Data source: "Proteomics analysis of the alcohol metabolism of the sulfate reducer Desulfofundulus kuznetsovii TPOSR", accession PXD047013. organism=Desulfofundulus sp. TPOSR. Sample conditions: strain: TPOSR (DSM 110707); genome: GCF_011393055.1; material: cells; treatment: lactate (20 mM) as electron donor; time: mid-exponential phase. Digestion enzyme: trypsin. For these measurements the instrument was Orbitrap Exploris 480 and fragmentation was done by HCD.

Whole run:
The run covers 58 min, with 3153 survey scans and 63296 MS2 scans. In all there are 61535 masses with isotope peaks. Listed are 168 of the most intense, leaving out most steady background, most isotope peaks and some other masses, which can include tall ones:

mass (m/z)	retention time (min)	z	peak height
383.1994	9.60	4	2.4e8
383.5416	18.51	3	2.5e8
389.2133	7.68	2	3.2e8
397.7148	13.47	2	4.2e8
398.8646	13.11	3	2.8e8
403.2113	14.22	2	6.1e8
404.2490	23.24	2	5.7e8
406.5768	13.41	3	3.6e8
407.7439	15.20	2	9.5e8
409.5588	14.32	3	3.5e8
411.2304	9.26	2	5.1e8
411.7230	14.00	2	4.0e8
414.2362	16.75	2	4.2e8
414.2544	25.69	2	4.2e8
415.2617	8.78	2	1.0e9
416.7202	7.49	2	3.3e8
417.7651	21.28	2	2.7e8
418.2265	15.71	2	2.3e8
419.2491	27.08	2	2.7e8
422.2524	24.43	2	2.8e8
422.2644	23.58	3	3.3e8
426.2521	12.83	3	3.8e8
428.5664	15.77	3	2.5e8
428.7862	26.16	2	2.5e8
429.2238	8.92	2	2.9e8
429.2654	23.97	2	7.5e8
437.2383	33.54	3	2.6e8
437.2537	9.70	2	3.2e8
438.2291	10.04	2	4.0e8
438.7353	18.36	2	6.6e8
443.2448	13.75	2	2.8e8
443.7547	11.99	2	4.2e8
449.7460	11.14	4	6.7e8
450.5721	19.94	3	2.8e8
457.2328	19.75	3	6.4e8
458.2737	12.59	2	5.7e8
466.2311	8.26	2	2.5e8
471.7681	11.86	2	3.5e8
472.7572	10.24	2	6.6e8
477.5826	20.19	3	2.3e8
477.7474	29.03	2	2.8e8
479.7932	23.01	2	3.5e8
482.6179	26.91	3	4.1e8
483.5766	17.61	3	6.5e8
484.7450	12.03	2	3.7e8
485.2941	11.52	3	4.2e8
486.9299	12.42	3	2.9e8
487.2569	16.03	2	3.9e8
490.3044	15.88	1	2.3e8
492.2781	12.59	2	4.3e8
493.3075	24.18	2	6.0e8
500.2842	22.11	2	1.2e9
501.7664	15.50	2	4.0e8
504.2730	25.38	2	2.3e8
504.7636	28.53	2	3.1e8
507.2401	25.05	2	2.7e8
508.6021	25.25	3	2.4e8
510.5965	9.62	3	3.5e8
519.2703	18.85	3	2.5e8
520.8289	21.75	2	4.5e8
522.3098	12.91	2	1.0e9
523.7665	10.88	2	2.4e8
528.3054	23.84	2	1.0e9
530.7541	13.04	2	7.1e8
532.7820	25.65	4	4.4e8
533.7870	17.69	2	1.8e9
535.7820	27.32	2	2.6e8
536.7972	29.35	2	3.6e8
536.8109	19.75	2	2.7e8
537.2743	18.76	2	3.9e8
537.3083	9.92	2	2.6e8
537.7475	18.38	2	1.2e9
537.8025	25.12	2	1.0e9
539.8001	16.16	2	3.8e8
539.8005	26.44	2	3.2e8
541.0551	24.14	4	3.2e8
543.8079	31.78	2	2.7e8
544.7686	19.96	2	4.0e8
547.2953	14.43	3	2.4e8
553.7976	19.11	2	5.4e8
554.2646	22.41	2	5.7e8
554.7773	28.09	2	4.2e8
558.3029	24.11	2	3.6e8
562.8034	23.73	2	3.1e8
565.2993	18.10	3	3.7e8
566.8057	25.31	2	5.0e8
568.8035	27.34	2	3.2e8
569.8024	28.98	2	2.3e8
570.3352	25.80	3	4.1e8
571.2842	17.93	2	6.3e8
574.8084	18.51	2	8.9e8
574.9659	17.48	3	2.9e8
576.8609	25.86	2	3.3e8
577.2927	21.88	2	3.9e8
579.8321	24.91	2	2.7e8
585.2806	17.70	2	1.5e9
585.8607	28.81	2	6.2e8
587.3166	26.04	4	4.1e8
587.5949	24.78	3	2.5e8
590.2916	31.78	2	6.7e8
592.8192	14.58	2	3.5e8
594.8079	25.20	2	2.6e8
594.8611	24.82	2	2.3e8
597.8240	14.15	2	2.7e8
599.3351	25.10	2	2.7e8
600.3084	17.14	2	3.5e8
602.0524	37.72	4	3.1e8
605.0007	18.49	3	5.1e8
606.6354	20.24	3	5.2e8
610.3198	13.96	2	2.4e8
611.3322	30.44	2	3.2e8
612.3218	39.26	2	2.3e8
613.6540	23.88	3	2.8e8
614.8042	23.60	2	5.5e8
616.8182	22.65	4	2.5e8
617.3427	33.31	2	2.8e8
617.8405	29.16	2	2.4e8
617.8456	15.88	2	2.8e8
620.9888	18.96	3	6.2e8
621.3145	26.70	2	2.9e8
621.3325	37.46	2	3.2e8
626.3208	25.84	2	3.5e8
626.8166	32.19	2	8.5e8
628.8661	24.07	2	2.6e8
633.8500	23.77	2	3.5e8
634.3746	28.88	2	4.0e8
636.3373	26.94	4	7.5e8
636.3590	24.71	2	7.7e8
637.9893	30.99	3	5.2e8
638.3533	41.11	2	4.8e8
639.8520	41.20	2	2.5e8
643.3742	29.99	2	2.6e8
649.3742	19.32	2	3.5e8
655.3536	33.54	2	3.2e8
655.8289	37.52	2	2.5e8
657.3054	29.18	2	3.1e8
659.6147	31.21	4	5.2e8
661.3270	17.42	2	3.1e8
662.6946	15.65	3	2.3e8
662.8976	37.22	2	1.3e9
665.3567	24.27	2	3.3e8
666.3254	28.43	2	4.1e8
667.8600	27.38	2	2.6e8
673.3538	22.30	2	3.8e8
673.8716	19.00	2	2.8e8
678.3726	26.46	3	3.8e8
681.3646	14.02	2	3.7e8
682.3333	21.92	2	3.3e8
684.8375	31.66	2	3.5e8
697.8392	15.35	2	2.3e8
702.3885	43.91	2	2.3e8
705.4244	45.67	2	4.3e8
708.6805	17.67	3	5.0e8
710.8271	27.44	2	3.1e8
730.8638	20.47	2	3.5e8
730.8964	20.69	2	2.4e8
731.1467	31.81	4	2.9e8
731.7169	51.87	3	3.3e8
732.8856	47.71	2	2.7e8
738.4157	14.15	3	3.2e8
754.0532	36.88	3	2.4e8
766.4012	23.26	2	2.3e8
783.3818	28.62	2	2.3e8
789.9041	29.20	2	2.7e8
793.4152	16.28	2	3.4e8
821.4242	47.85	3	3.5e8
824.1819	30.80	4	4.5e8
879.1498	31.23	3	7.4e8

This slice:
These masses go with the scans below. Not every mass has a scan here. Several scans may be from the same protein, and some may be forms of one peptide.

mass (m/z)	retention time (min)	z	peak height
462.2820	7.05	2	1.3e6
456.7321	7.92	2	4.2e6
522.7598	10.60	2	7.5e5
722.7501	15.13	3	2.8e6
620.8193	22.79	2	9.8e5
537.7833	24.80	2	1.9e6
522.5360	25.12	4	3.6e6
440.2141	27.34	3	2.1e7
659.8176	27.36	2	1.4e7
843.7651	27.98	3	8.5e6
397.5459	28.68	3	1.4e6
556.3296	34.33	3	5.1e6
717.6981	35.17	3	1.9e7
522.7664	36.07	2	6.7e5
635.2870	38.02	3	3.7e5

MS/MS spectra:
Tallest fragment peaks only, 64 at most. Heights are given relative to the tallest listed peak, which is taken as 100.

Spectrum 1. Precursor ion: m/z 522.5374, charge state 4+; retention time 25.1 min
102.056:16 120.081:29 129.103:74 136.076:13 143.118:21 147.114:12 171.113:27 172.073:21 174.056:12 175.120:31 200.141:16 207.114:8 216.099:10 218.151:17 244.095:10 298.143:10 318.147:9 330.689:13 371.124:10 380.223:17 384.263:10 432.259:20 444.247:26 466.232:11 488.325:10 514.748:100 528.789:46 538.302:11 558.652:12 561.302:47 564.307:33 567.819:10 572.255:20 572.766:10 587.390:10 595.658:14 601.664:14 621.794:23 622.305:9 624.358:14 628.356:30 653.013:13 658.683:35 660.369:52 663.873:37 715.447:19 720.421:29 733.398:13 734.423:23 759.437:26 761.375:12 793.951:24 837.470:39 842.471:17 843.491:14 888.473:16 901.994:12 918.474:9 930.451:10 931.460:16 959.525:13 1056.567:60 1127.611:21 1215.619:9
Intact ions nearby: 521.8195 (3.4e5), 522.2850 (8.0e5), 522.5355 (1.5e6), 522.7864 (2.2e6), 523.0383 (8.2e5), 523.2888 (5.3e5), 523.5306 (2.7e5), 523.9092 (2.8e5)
Call: LGNESFLAKAPAEVVEK[Formyl]EK
Match confidence: 0.70
From: Valine--tRNA ligase (valS, A0A1M6FKP0, Desulfofundulus thermosubterraneus), if the peptide is right
Peak labels: [(102.056, "imm(E)"), (120.081, "imm(F)"), (129.103, "y(1)-H2O"), (143.118, "a(2)"), (147.114, "y(1)"), (171.113, "b(2)"), (172.073, "int. GN"), (200.141, "int. AK"), (216.099, "int. NE-CO"), (244.095, "int. NE"), (298.143, "int. PAE"), (330.689, "y(5)^2+"), (380.223, "y(6)^2+"), (384.263, "int. LAKA"), (432.259, "y(3)"), (528.789, "y(9)^2+"), (558.652, "y(15)^3+"), (561.302, "y(4)"), (564.307, "y(10)^2+"), (601.664, "y(16)^3+"), (628.356, "y(11)^2+"), (658.683, "y(18)^3+"), (660.369, "y(5)"), (663.873, "y(12)^2+"), (720.421, "y(13)^2+"), (733.398, "a(7)"), (759.437, "y(6)"), (761.375, "b(7)"), (793.951, "y(14)^2+"), (837.470, "y(15)^2+"), (888.473, "y(7)"), (901.994, "y(16)^2+"), (959.525, "y(8)"), (1056.567, "y(9)"), (1127.611, "y(10)")]

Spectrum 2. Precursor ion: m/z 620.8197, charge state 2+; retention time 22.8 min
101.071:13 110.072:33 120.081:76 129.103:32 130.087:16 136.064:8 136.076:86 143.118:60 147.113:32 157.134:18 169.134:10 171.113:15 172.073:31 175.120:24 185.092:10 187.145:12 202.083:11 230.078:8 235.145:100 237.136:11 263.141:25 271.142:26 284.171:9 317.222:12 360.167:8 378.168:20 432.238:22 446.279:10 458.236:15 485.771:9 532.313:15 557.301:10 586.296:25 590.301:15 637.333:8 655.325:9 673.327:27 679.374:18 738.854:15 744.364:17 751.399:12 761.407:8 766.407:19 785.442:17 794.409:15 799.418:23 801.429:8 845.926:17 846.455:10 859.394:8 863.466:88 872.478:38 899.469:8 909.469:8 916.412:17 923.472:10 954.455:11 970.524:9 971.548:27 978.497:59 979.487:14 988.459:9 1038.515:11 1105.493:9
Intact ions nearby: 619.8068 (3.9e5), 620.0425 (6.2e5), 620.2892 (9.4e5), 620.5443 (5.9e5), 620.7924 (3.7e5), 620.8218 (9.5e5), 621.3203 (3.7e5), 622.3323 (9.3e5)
Call: YVDPSFGTGAVK
Match confidence: 0.99
From: Valine--tRNA ligase (valS, A0A1M6FKP0, Desulfofundulus thermosubterraneus)
Peak labels: [(120.081, "imm(F)"), (129.103, "y(1)-H2O"), (130.087, "y(1)-NH3"), (136.076, "imm(Y)"), (143.118, "int. AV-CO"), (147.113, "y(1)"), (171.113, "int. AV"), (185.092, "int. PS"), (235.145, "a(2)"), (263.141, "b(2)"), (317.222, "y(3)"), (378.168, "b(3)"), (432.238, "y(9)^2+"), (532.313, "y(6)"), (679.374, "y(7)"), (766.407, "y(8)"), (863.466, "y(9)"), (978.497, "y(10)")]

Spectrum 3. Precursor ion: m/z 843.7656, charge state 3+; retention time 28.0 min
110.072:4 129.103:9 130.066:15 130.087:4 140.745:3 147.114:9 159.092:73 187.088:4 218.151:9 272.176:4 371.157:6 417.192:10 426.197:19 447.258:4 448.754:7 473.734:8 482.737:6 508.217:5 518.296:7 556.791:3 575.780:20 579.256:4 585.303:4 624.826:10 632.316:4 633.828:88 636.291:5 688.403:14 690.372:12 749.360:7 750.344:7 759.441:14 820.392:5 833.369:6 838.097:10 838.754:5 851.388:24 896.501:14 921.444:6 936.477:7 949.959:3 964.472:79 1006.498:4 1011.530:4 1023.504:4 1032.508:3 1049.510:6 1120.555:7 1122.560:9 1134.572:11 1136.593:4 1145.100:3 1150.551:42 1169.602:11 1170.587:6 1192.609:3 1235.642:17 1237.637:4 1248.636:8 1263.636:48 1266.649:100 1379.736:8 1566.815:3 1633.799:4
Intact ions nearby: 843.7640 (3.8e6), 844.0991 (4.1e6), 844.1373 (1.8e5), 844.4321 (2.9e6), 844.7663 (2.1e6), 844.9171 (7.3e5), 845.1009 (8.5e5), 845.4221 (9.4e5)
Call: RMQGYNTLWLPGTDHAGIATQAK
Match confidence: 0.99
From: Valine--tRNA ligase (valS, A0A1M6FKP0, Desulfofundulus thermosubterraneus)
Peak labels: [(110.072, "imm(H)"), (129.103, "y(1)-H2O"), (130.087, "y(1)-NH3"), (147.114, "y(1)"), (159.092, "imm(W)"), (218.151, "y(2)"), (371.157, "int. PGTD"), (417.192, "b(7)-H2O^2+"), (426.197, "b(7)^2+"), (447.258, "y(4)"), (448.754, "y(9)^2+"), (473.734, "b(8)-H2O^2+"), (482.737, "b(8)^2+"), (508.217, "int. PGTDH"), (518.296, "y(5)"), (556.791, "y(11)^2+"), (575.780, "b(9)^2+"), (579.256, "int. PGTDHA"), (585.303, "y(12)^2+"), (624.826, "y(13)-H2O^2+"), (632.316, "b(10)^2+"), (633.828, "y(13)^2+"), (636.291, "b(5)"), (688.403, "y(7)"), (690.372, "y(14)^2+"), (750.344, "b(6)"), (759.441, "y(8)"), (833.369, "b(7)-H2O"), (838.097, "precursor-NH3^3+"), (851.388, "b(7)"), (896.501, "y(9)"), (921.444, "b(16)^2+"), (936.477, "a(8)"), (949.959, "b(17)^2+"), (964.472, "b(8)"), (1006.498, "b(18)^2+"), (1011.530, "y(10)"), (1122.560, "a(9)"), (1150.551, "b(9)"), (1169.602, "y(12)"), (1235.642, "a(10)"), (1248.636, "y(13)-H2O"), (1263.636, "b(10)"), (1266.649, "y(13)"), (1379.736, "y(14)"), (1633.799, "b(14)")]

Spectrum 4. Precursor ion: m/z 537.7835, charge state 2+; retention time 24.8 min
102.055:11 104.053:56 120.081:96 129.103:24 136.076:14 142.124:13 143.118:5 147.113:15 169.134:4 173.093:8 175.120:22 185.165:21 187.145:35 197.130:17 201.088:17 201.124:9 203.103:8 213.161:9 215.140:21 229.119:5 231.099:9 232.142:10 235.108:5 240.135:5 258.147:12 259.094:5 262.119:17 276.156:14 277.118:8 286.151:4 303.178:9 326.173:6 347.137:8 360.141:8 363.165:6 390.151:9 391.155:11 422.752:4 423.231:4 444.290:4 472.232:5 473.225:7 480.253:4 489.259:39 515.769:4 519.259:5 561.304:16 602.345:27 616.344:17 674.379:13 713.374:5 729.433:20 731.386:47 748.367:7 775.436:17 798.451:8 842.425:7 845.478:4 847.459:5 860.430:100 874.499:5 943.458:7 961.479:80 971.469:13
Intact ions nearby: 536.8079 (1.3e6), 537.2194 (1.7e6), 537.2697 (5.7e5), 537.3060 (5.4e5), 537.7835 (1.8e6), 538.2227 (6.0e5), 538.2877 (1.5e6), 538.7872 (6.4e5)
Call: ITEEIWQR
Match confidence: 0.99
From: Valine--tRNA ligase (valS, A0A1M6FKP0, Desulfofundulus thermosubterraneus)
Peak labels: [(102.055, "imm(E)"), (175.120, "y(1)"), (187.145, "a(2)"), (197.130, "b(2)-H2O"), (203.103, "int. TE-CO"), (215.140, "b(2)"), (231.099, "int. TE"), (259.094, "int. EE"), (286.151, "y(2)-NH3"), (303.178, "y(2)"), (326.173, "b(3)-H2O"), (360.141, "int. TEE"), (472.232, "y(3)-NH3"), (473.225, "b(4)"), (489.259, "y(3)"), (602.345, "y(4)"), (713.374, "y(5)-H2O"), (731.386, "y(5)"), (842.425, "y(6)-H2O"), (860.430, "y(6)"), (943.458, "y(7)-H2O"), (961.479, "y(7)")]

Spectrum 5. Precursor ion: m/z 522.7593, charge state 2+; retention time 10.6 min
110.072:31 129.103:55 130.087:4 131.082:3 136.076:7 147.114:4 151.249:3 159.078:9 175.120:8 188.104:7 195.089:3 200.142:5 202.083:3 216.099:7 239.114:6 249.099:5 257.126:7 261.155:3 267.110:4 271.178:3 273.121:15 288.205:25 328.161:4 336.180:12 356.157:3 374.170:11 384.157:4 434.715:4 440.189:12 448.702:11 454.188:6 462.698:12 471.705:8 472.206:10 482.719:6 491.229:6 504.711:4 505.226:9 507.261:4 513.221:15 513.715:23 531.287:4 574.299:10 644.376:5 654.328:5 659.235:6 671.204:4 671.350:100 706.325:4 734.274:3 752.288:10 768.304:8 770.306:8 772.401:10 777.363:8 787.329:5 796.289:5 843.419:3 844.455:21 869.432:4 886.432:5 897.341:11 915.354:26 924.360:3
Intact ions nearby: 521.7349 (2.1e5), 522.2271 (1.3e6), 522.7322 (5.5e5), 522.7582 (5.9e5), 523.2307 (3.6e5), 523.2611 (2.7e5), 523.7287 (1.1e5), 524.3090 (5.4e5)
Call: TGNTPGNDLR
Match confidence: 0.99
From: Valine--tRNA ligase (valS, A0A1M6FKP0, Desulfofundulus thermosubterraneus)
Peak labels: [(131.082, "a(2)"), (159.078, "b(2)"), (175.120, "y(1)"), (271.178, "y(2)-NH3"), (273.121, "b(3)"), (288.205, "y(2)"), (336.180, "y(6)^2+"), (356.157, "b(4)-H2O"), (374.170, "b(4)"), (384.157, "int. PGND"), (574.299, "y(5)"), (654.328, "y(6)-NH3"), (671.350, "y(6)"), (772.401, "y(7)")]

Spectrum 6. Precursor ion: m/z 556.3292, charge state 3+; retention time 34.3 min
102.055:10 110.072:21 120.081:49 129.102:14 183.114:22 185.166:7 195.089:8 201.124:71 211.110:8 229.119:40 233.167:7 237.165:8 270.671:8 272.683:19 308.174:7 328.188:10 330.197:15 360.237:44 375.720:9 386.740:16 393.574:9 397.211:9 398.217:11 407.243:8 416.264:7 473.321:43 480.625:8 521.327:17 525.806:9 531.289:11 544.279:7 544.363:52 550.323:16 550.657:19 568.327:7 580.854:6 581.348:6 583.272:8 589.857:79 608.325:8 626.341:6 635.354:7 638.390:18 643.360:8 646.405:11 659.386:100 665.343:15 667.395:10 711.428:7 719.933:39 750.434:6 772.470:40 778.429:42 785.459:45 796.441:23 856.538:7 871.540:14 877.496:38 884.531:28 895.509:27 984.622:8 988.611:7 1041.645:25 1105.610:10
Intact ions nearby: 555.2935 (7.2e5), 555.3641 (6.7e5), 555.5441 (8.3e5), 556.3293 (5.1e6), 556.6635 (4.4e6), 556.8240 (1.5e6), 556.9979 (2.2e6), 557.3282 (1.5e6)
Call: EVFIHGLVLDALGRK
Match confidence: 0.99
From: Valine--tRNA ligase (valS, A0A1M6FKP0, Desulfofundulus thermosubterraneus)
Peak labels: [(102.055, "a(1)"), (110.072, "imm(H)"), (120.081, "imm(F)"), (129.102, "y(1)-H2O"), (195.089, "int. HG"), (201.124, "a(2)"), (211.110, "b(2)-H2O"), (229.119, "b(2)"), (237.165, "y(4)^2+"), (272.683, "y(5)^2+"), (308.174, "int. IHG"), (328.188, "int. VLD"), (330.197, "y(6)^2+"), (360.237, "y(3)"), (386.740, "y(7)^2+"), (407.243, "int. HGLV"), (473.321, "y(4)"), (521.327, "y(10)^2+"), (544.363, "y(5)"), (550.323, "precursor-H2O^3+"), (550.657, "precursor-NH3^3+"), (580.854, "y(11)-H2O^2+"), (581.348, "y(11)-NH3^2+"), (589.857, "y(11)^2+"), (608.325, "b(5)-H2O"), (646.405, "y(12)^2+"), (659.386, "y(6)"), (665.343, "b(6)-H2O"), (719.933, "y(13)^2+"), (772.470, "y(7)"), (778.429, "b(7)-H2O"), (796.441, "b(7)"), (871.540, "y(8)"), (877.496, "b(8)-H2O"), (895.509, "b(8)"), (984.622, "y(9)"), (1041.645, "y(10)"), (1105.610, "b(10)-H2O")]

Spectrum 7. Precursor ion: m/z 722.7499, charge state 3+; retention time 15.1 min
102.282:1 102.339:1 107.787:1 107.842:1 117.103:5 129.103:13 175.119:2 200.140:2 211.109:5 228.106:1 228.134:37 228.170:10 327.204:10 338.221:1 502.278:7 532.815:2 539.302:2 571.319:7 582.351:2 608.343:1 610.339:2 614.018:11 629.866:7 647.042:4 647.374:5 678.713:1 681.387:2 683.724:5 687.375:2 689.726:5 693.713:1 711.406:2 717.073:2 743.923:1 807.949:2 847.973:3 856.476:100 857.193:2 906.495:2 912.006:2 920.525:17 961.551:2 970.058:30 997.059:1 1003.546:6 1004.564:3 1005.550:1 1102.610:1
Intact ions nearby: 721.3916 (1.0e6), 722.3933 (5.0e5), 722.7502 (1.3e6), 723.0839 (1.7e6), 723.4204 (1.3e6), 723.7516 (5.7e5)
Call: QVPFREVFIHGLVLDALGR
Match confidence: 0.60
From: a variant or close relative of Valine--tRNA ligase (valS, A0A1M6FKP0, Desulfofundulus thermosubterraneus), if the peptide is right
Peak labels: [(175.119, "y(1)"), (200.140, "a(2)"), (211.109, "b(2)-NH3"), (228.134, "b(2)"), (502.278, "b(8)^2+"), (582.351, "y(11)^2+"), (610.339, "b(5)-H2O"), (647.042, "y(17)^3+"), (647.374, "y(12)-NH3^2+"), (717.073, "precursor-NH3^3+"), (847.973, "y(15)^2+"), (856.476, "b(7)"), (961.551, "y(17)-NH3^2+"), (970.058, "y(17)^2+"), (1003.546, "b(8)")]

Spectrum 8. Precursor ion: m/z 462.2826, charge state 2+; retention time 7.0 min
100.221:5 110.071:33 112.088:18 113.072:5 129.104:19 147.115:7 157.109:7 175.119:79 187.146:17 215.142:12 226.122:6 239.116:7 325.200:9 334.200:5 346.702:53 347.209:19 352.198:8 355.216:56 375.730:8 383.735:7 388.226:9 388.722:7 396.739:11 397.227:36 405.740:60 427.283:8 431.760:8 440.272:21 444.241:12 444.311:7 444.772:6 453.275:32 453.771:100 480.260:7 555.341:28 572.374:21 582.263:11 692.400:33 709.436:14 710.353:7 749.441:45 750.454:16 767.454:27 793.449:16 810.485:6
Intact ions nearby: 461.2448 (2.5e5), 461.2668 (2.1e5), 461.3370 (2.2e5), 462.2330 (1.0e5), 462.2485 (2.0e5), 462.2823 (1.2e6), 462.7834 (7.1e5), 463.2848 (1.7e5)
Call: ITHQLRR
Match confidence: 0.95
From: Valine--tRNA ligase (valS, A0A1M6FKP0, Desulfofundulus thermosubterraneus)
Peak labels: [(110.071, "imm(H)"), (112.088, "imm(R-NH3)"), (157.109, "y(1)-H2O"), (175.119, "y(1)"), (187.146, "a(2)"), (215.142, "b(2)"), (239.116, "int. TH"), (346.702, "y(5)-NH3^2+"), (352.198, "b(3)"), (355.216, "y(5)^2+"), (396.739, "y(6)-H2O^2+"), (397.227, "y(6)-NH3^2+"), (405.740, "y(6)^2+"), (427.283, "y(3)-NH3"), (444.311, "y(3)"), (453.275, "precursor-H2O^2+"), (453.771, "precursor-NH3^2+"), (480.260, "b(4)"), (555.341, "y(4)-NH3"), (572.374, "y(4)"), (692.400, "y(5)-NH3"), (709.436, "y(5)"), (749.441, "b(6)"), (793.449, "y(6)-NH3"), (810.485, "y(6)")]

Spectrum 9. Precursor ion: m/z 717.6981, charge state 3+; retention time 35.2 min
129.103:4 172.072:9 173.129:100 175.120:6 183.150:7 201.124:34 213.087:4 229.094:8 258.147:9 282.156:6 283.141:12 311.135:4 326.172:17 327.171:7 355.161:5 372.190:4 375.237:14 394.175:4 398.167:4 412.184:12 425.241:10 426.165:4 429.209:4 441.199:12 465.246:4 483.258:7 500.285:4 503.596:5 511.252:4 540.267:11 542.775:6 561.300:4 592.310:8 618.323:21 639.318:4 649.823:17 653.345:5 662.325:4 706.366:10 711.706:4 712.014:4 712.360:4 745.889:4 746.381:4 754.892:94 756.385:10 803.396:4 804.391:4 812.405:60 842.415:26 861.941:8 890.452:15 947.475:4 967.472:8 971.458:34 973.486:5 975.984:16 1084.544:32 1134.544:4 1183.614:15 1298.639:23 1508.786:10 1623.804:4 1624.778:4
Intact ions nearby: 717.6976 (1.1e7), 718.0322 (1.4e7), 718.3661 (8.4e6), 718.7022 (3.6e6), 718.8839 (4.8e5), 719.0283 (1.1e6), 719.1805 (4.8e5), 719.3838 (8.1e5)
Call: SLGNGVDPIDVIESHGADSLR
Match confidence: 0.99
From: Valine--tRNA ligase (valS, A0A1M6FKP0, Desulfofundulus thermosubterraneus)
Peak labels: [(172.072, "int. GN"), (173.129, "a(2)"), (175.120, "y(1)"), (201.124, "b(2)"), (213.087, "int. DP"), (229.094, "int. GNG"), (258.147, "b(3)"), (326.172, "int. DPI"), (355.161, "b(4)-NH3"), (372.190, "b(4)"), (375.237, "y(3)"), (412.184, "b(5)-NH3"), (425.241, "int. VDPI"), (429.209, "b(5)"), (441.199, "int. DPID"), (511.252, "b(6)-NH3"), (542.775, "y(10)^2+"), (561.300, "y(5)"), (592.310, "y(11)^2+"), (618.323, "y(6)"), (649.823, "y(12)^2+"), (706.366, "y(13)^2+"), (745.889, "y(14)-H2O^2+"), (746.381, "y(14)-NH3^2+"), (754.892, "y(14)^2+"), (803.396, "y(15)-H2O^2+"), (812.405, "y(15)^2+"), (842.415, "y(8)"), (861.941, "y(16)^2+"), (890.452, "y(17)^2+"), (947.475, "y(18)^2+"), (967.472, "y(19)-NH3^2+"), (971.458, "y(9)"), (975.984, "y(19)^2+"), (1084.544, "y(10)"), (1183.614, "y(11)"), (1298.639, "y(12)"), (1508.786, "y(14)"), (1623.804, "y(15)")]

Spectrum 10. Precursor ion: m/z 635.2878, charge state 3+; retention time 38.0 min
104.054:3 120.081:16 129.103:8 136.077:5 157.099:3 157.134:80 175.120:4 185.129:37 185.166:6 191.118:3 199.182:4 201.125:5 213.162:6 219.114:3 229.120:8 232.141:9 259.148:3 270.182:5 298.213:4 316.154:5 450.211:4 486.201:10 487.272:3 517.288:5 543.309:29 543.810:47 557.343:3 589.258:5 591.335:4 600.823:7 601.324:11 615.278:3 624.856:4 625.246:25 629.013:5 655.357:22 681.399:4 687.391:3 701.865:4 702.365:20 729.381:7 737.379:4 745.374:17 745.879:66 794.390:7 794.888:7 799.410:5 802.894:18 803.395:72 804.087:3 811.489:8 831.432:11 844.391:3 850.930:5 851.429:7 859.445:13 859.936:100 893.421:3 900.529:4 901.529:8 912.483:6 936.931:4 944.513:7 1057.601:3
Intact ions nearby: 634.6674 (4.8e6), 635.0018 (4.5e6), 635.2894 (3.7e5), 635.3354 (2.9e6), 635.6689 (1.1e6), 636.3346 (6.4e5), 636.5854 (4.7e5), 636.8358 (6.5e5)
Call: FALMNLQDYDPASAPGR plus a potassium ion in place of a proton (+37.956 Da), site not determined
Match confidence: 0.30
From: Valine--tRNA ligase (valS, A0A1M6FKP0, Desulfofundulus thermosubterraneus), if the peptide is right
Peak labels: [(104.054, "imm(M)"), (120.081, "imm(F)"), (136.077, "imm(Y)"), (175.120, "y(1)"), (191.118, "a(2)"), (219.114, "b(2)"), (232.141, "y(2)"), (655.357, "y(7)")]

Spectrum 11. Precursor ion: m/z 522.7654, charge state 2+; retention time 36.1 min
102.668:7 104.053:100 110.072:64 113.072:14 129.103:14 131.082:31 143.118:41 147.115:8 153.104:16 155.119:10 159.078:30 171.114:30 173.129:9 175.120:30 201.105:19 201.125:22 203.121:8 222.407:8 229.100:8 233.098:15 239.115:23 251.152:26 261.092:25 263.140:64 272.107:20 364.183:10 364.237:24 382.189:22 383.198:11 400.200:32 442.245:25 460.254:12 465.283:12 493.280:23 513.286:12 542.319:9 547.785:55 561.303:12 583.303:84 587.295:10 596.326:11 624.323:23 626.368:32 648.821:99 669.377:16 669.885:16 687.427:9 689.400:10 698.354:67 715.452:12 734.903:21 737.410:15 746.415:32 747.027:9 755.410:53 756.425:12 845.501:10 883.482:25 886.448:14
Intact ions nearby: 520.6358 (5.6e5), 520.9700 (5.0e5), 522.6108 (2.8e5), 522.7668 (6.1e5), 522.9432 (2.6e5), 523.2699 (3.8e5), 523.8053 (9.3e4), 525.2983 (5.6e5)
Call: GTMELLHPF
Match confidence: 0.99
From: Valine--tRNA ligase (valS, A0A1M6FKP0, Desulfofundulus thermosubterraneus)
Peak labels: [(104.053, "imm(M)"), (110.072, "imm(H)"), (131.082, "a(2)"), (159.078, "b(2)"), (263.140, "y(2)"), (272.107, "b(3)-H2O"), (364.237, "int. LLH"), (382.189, "y(3)-H2O"), (400.200, "y(3)"), (493.280, "int. ELLH"), (513.286, "y(4)"), (626.368, "y(5)"), (737.410, "y(6)-H2O"), (755.410, "y(6)"), (886.448, "y(7)")]

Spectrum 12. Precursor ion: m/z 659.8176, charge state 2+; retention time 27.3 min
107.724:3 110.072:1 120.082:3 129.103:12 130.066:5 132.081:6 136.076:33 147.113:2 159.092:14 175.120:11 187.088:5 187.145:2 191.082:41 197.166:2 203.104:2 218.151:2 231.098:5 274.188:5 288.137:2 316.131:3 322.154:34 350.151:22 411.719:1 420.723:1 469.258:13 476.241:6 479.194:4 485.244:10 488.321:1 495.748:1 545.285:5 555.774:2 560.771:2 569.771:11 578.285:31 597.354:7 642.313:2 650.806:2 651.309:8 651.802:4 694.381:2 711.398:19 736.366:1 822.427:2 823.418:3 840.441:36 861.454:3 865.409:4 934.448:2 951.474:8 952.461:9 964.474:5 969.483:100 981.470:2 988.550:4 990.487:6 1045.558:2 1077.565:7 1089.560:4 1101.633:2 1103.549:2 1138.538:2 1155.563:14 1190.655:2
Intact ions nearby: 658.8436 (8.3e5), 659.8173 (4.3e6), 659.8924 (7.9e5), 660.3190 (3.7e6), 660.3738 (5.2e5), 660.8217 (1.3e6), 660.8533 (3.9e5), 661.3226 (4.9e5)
Call: YWEENKFFR
Match confidence: 0.99
From: Valine--tRNA ligase (valS, A0A1M6FKP0, Desulfofundulus thermosubterraneus)
Peak labels: [(120.082, "imm(F)"), (136.076, "imm(Y)"), (159.092, "imm(W)"), (175.120, "y(1)"), (288.137, "int. WE-CO"), (316.131, "int. WE"), (322.154, "a(2)"), (350.151, "b(2)"), (411.719, "y(6)-H2O^2+"), (420.723, "y(6)^2+"), (469.258, "y(3)"), (476.241, "y(7)-H2O^2+"), (479.194, "b(3)"), (485.244, "y(7)^2+"), (569.771, "y(8)-NH3^2+"), (578.285, "y(8)^2+"), (597.354, "y(4)"), (650.806, "precursor-H2O^2+"), (651.309, "precursor-NH3^2+"), (711.398, "y(5)"), (822.427, "y(6)-H2O"), (823.418, "y(6)-NH3"), (840.441, "y(6)"), (951.474, "y(7)-H2O"), (952.461, "y(7)-NH3"), (969.483, "y(7)"), (1138.538, "y(8)-NH3"), (1155.563, "y(8)")]

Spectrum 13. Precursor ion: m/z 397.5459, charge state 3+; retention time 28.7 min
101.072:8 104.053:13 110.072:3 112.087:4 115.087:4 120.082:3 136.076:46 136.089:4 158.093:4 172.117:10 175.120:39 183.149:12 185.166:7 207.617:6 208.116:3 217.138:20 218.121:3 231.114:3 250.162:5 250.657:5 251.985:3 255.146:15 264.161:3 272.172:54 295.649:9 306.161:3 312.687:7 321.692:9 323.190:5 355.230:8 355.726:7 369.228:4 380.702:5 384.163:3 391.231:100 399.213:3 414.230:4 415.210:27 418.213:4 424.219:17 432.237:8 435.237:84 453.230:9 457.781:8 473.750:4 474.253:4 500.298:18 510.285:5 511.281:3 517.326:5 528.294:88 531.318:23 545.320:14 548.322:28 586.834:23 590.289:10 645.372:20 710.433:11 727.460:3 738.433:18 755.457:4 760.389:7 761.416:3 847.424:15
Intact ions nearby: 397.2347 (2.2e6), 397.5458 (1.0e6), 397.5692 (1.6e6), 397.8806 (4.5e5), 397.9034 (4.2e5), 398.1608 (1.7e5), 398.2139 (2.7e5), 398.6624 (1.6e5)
Call: MIVSGLHFMR
Match confidence: 0.99
From: Valine--tRNA ligase (valS, A0A1M6FKP0, Desulfofundulus thermosubterraneus)
Peak labels: [(104.053, "imm(M)"), (110.072, "imm(H)"), (112.087, "imm(R-NH3)"), (120.082, "imm(F)"), (158.093, "y(1)-NH3"), (175.120, "y(1)"), (217.138, "a(2)"), (295.649, "y(4)^2+"), (306.161, "y(2)"), (380.702, "y(6)^2+"), (415.210, "y(7)-H2O^2+"), (424.219, "y(7)^2+"), (453.230, "y(3)"), (473.750, "y(8)^2+"), (474.253, "y(8)^2+ 13C"), (590.289, "y(4)"), (760.389, "y(6)"), (847.424, "y(7)")]

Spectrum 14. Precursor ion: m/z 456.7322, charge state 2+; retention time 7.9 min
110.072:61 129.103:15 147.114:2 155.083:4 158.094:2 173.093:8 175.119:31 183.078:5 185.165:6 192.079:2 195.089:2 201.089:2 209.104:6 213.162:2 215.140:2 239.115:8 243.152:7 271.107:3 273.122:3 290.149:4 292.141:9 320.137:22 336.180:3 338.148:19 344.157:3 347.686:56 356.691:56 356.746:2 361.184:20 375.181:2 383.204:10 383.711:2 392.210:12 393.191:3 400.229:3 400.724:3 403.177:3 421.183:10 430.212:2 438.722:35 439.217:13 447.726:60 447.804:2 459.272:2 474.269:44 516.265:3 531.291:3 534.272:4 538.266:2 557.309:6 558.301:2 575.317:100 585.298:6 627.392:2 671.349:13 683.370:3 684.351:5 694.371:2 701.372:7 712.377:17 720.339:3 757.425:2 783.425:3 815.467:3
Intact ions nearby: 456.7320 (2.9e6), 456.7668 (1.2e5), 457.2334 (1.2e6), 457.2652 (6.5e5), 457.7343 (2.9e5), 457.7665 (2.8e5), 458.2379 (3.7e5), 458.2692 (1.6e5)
Call: EAHTLADR
Match confidence: 0.99
From: Valine--tRNA ligase (valS, A0A1M6FKP0, Desulfofundulus thermosubterraneus)
Peak labels: [(110.072, "imm(H)"), (158.094, "y(1)-NH3"), (173.093, "a(2)"), (175.119, "y(1)"), (183.078, "b(2)-H2O"), (201.089, "b(2)"), (209.104, "int. AH"), (215.140, "int. TL"), (239.115, "int. HT"), (273.122, "y(2)-NH3"), (290.149, "y(2)"), (320.137, "b(3)-H2O"), (338.148, "b(3)"), (344.157, "y(3)-NH3"), (347.686, "y(6)-H2O^2+"), (356.691, "y(6)^2+"), (361.184, "y(3)"), (383.204, "y(7)-H2O^2+"), (392.210, "y(7)^2+"), (421.183, "b(4)-H2O"), (447.726, "precursor-H2O^2+"), (474.269, "y(4)"), (534.272, "b(5)-H2O"), (557.309, "y(5)-H2O"), (575.317, "y(5)"), (694.371, "y(6)-H2O"), (712.377, "y(6)"), (720.339, "b(7)-H2O")]

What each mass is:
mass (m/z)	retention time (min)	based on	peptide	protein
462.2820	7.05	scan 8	ITHQLRR	valS
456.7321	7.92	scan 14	EAHTLADR	valS
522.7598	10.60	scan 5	TGNTPGNDLR	valS
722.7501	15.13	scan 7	QVPFREVFIHGLVLDALGR (uncertain)	a variant or close relative of valS, if the peptide is right
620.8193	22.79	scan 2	YVDPSFGTGAVK	valS
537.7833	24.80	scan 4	ITEEIWQR	valS
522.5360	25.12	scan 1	LGNESFLAKAPAEVVEK[Formyl]EK (uncertain)	valS, if the peptide is right
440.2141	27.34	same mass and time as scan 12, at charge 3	YWEENKFFR	valS
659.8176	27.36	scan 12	YWEENKFFR	valS
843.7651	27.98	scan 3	RMQGYNTLWLPGTDHAGIATQAK	valS
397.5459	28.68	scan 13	MIVSGLHFMR	valS
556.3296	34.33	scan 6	EVFIHGLVLDALGRK	valS
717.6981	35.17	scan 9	SLGNGVDPIDVIESHGADSLR	valS
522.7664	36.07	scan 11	GTMELLHPF	valS
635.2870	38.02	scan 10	FALMNLQDYDPASAPGR and a potassium ion in place of a proton (+37.956 Da), position not fixed by the fragments (only a guess)	valS, if the peptide is right

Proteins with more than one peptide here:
- Scans 2, 3, 4, 5, 6, 8, 9, 11, 12, 13 and 14: 11 peptides of Valine--tRNA ligase (valS, A0A1M6FKP0, Desulfofundulus thermosubterraneus). These scans cover residues 22-30, 71-93, 128-134, 263-274, 496-505, 511-525, 529-549, 554-563, 602-609, 680-688 and 692-699 of its 881 residues. Scans 1, 7 and 10 may belong here too.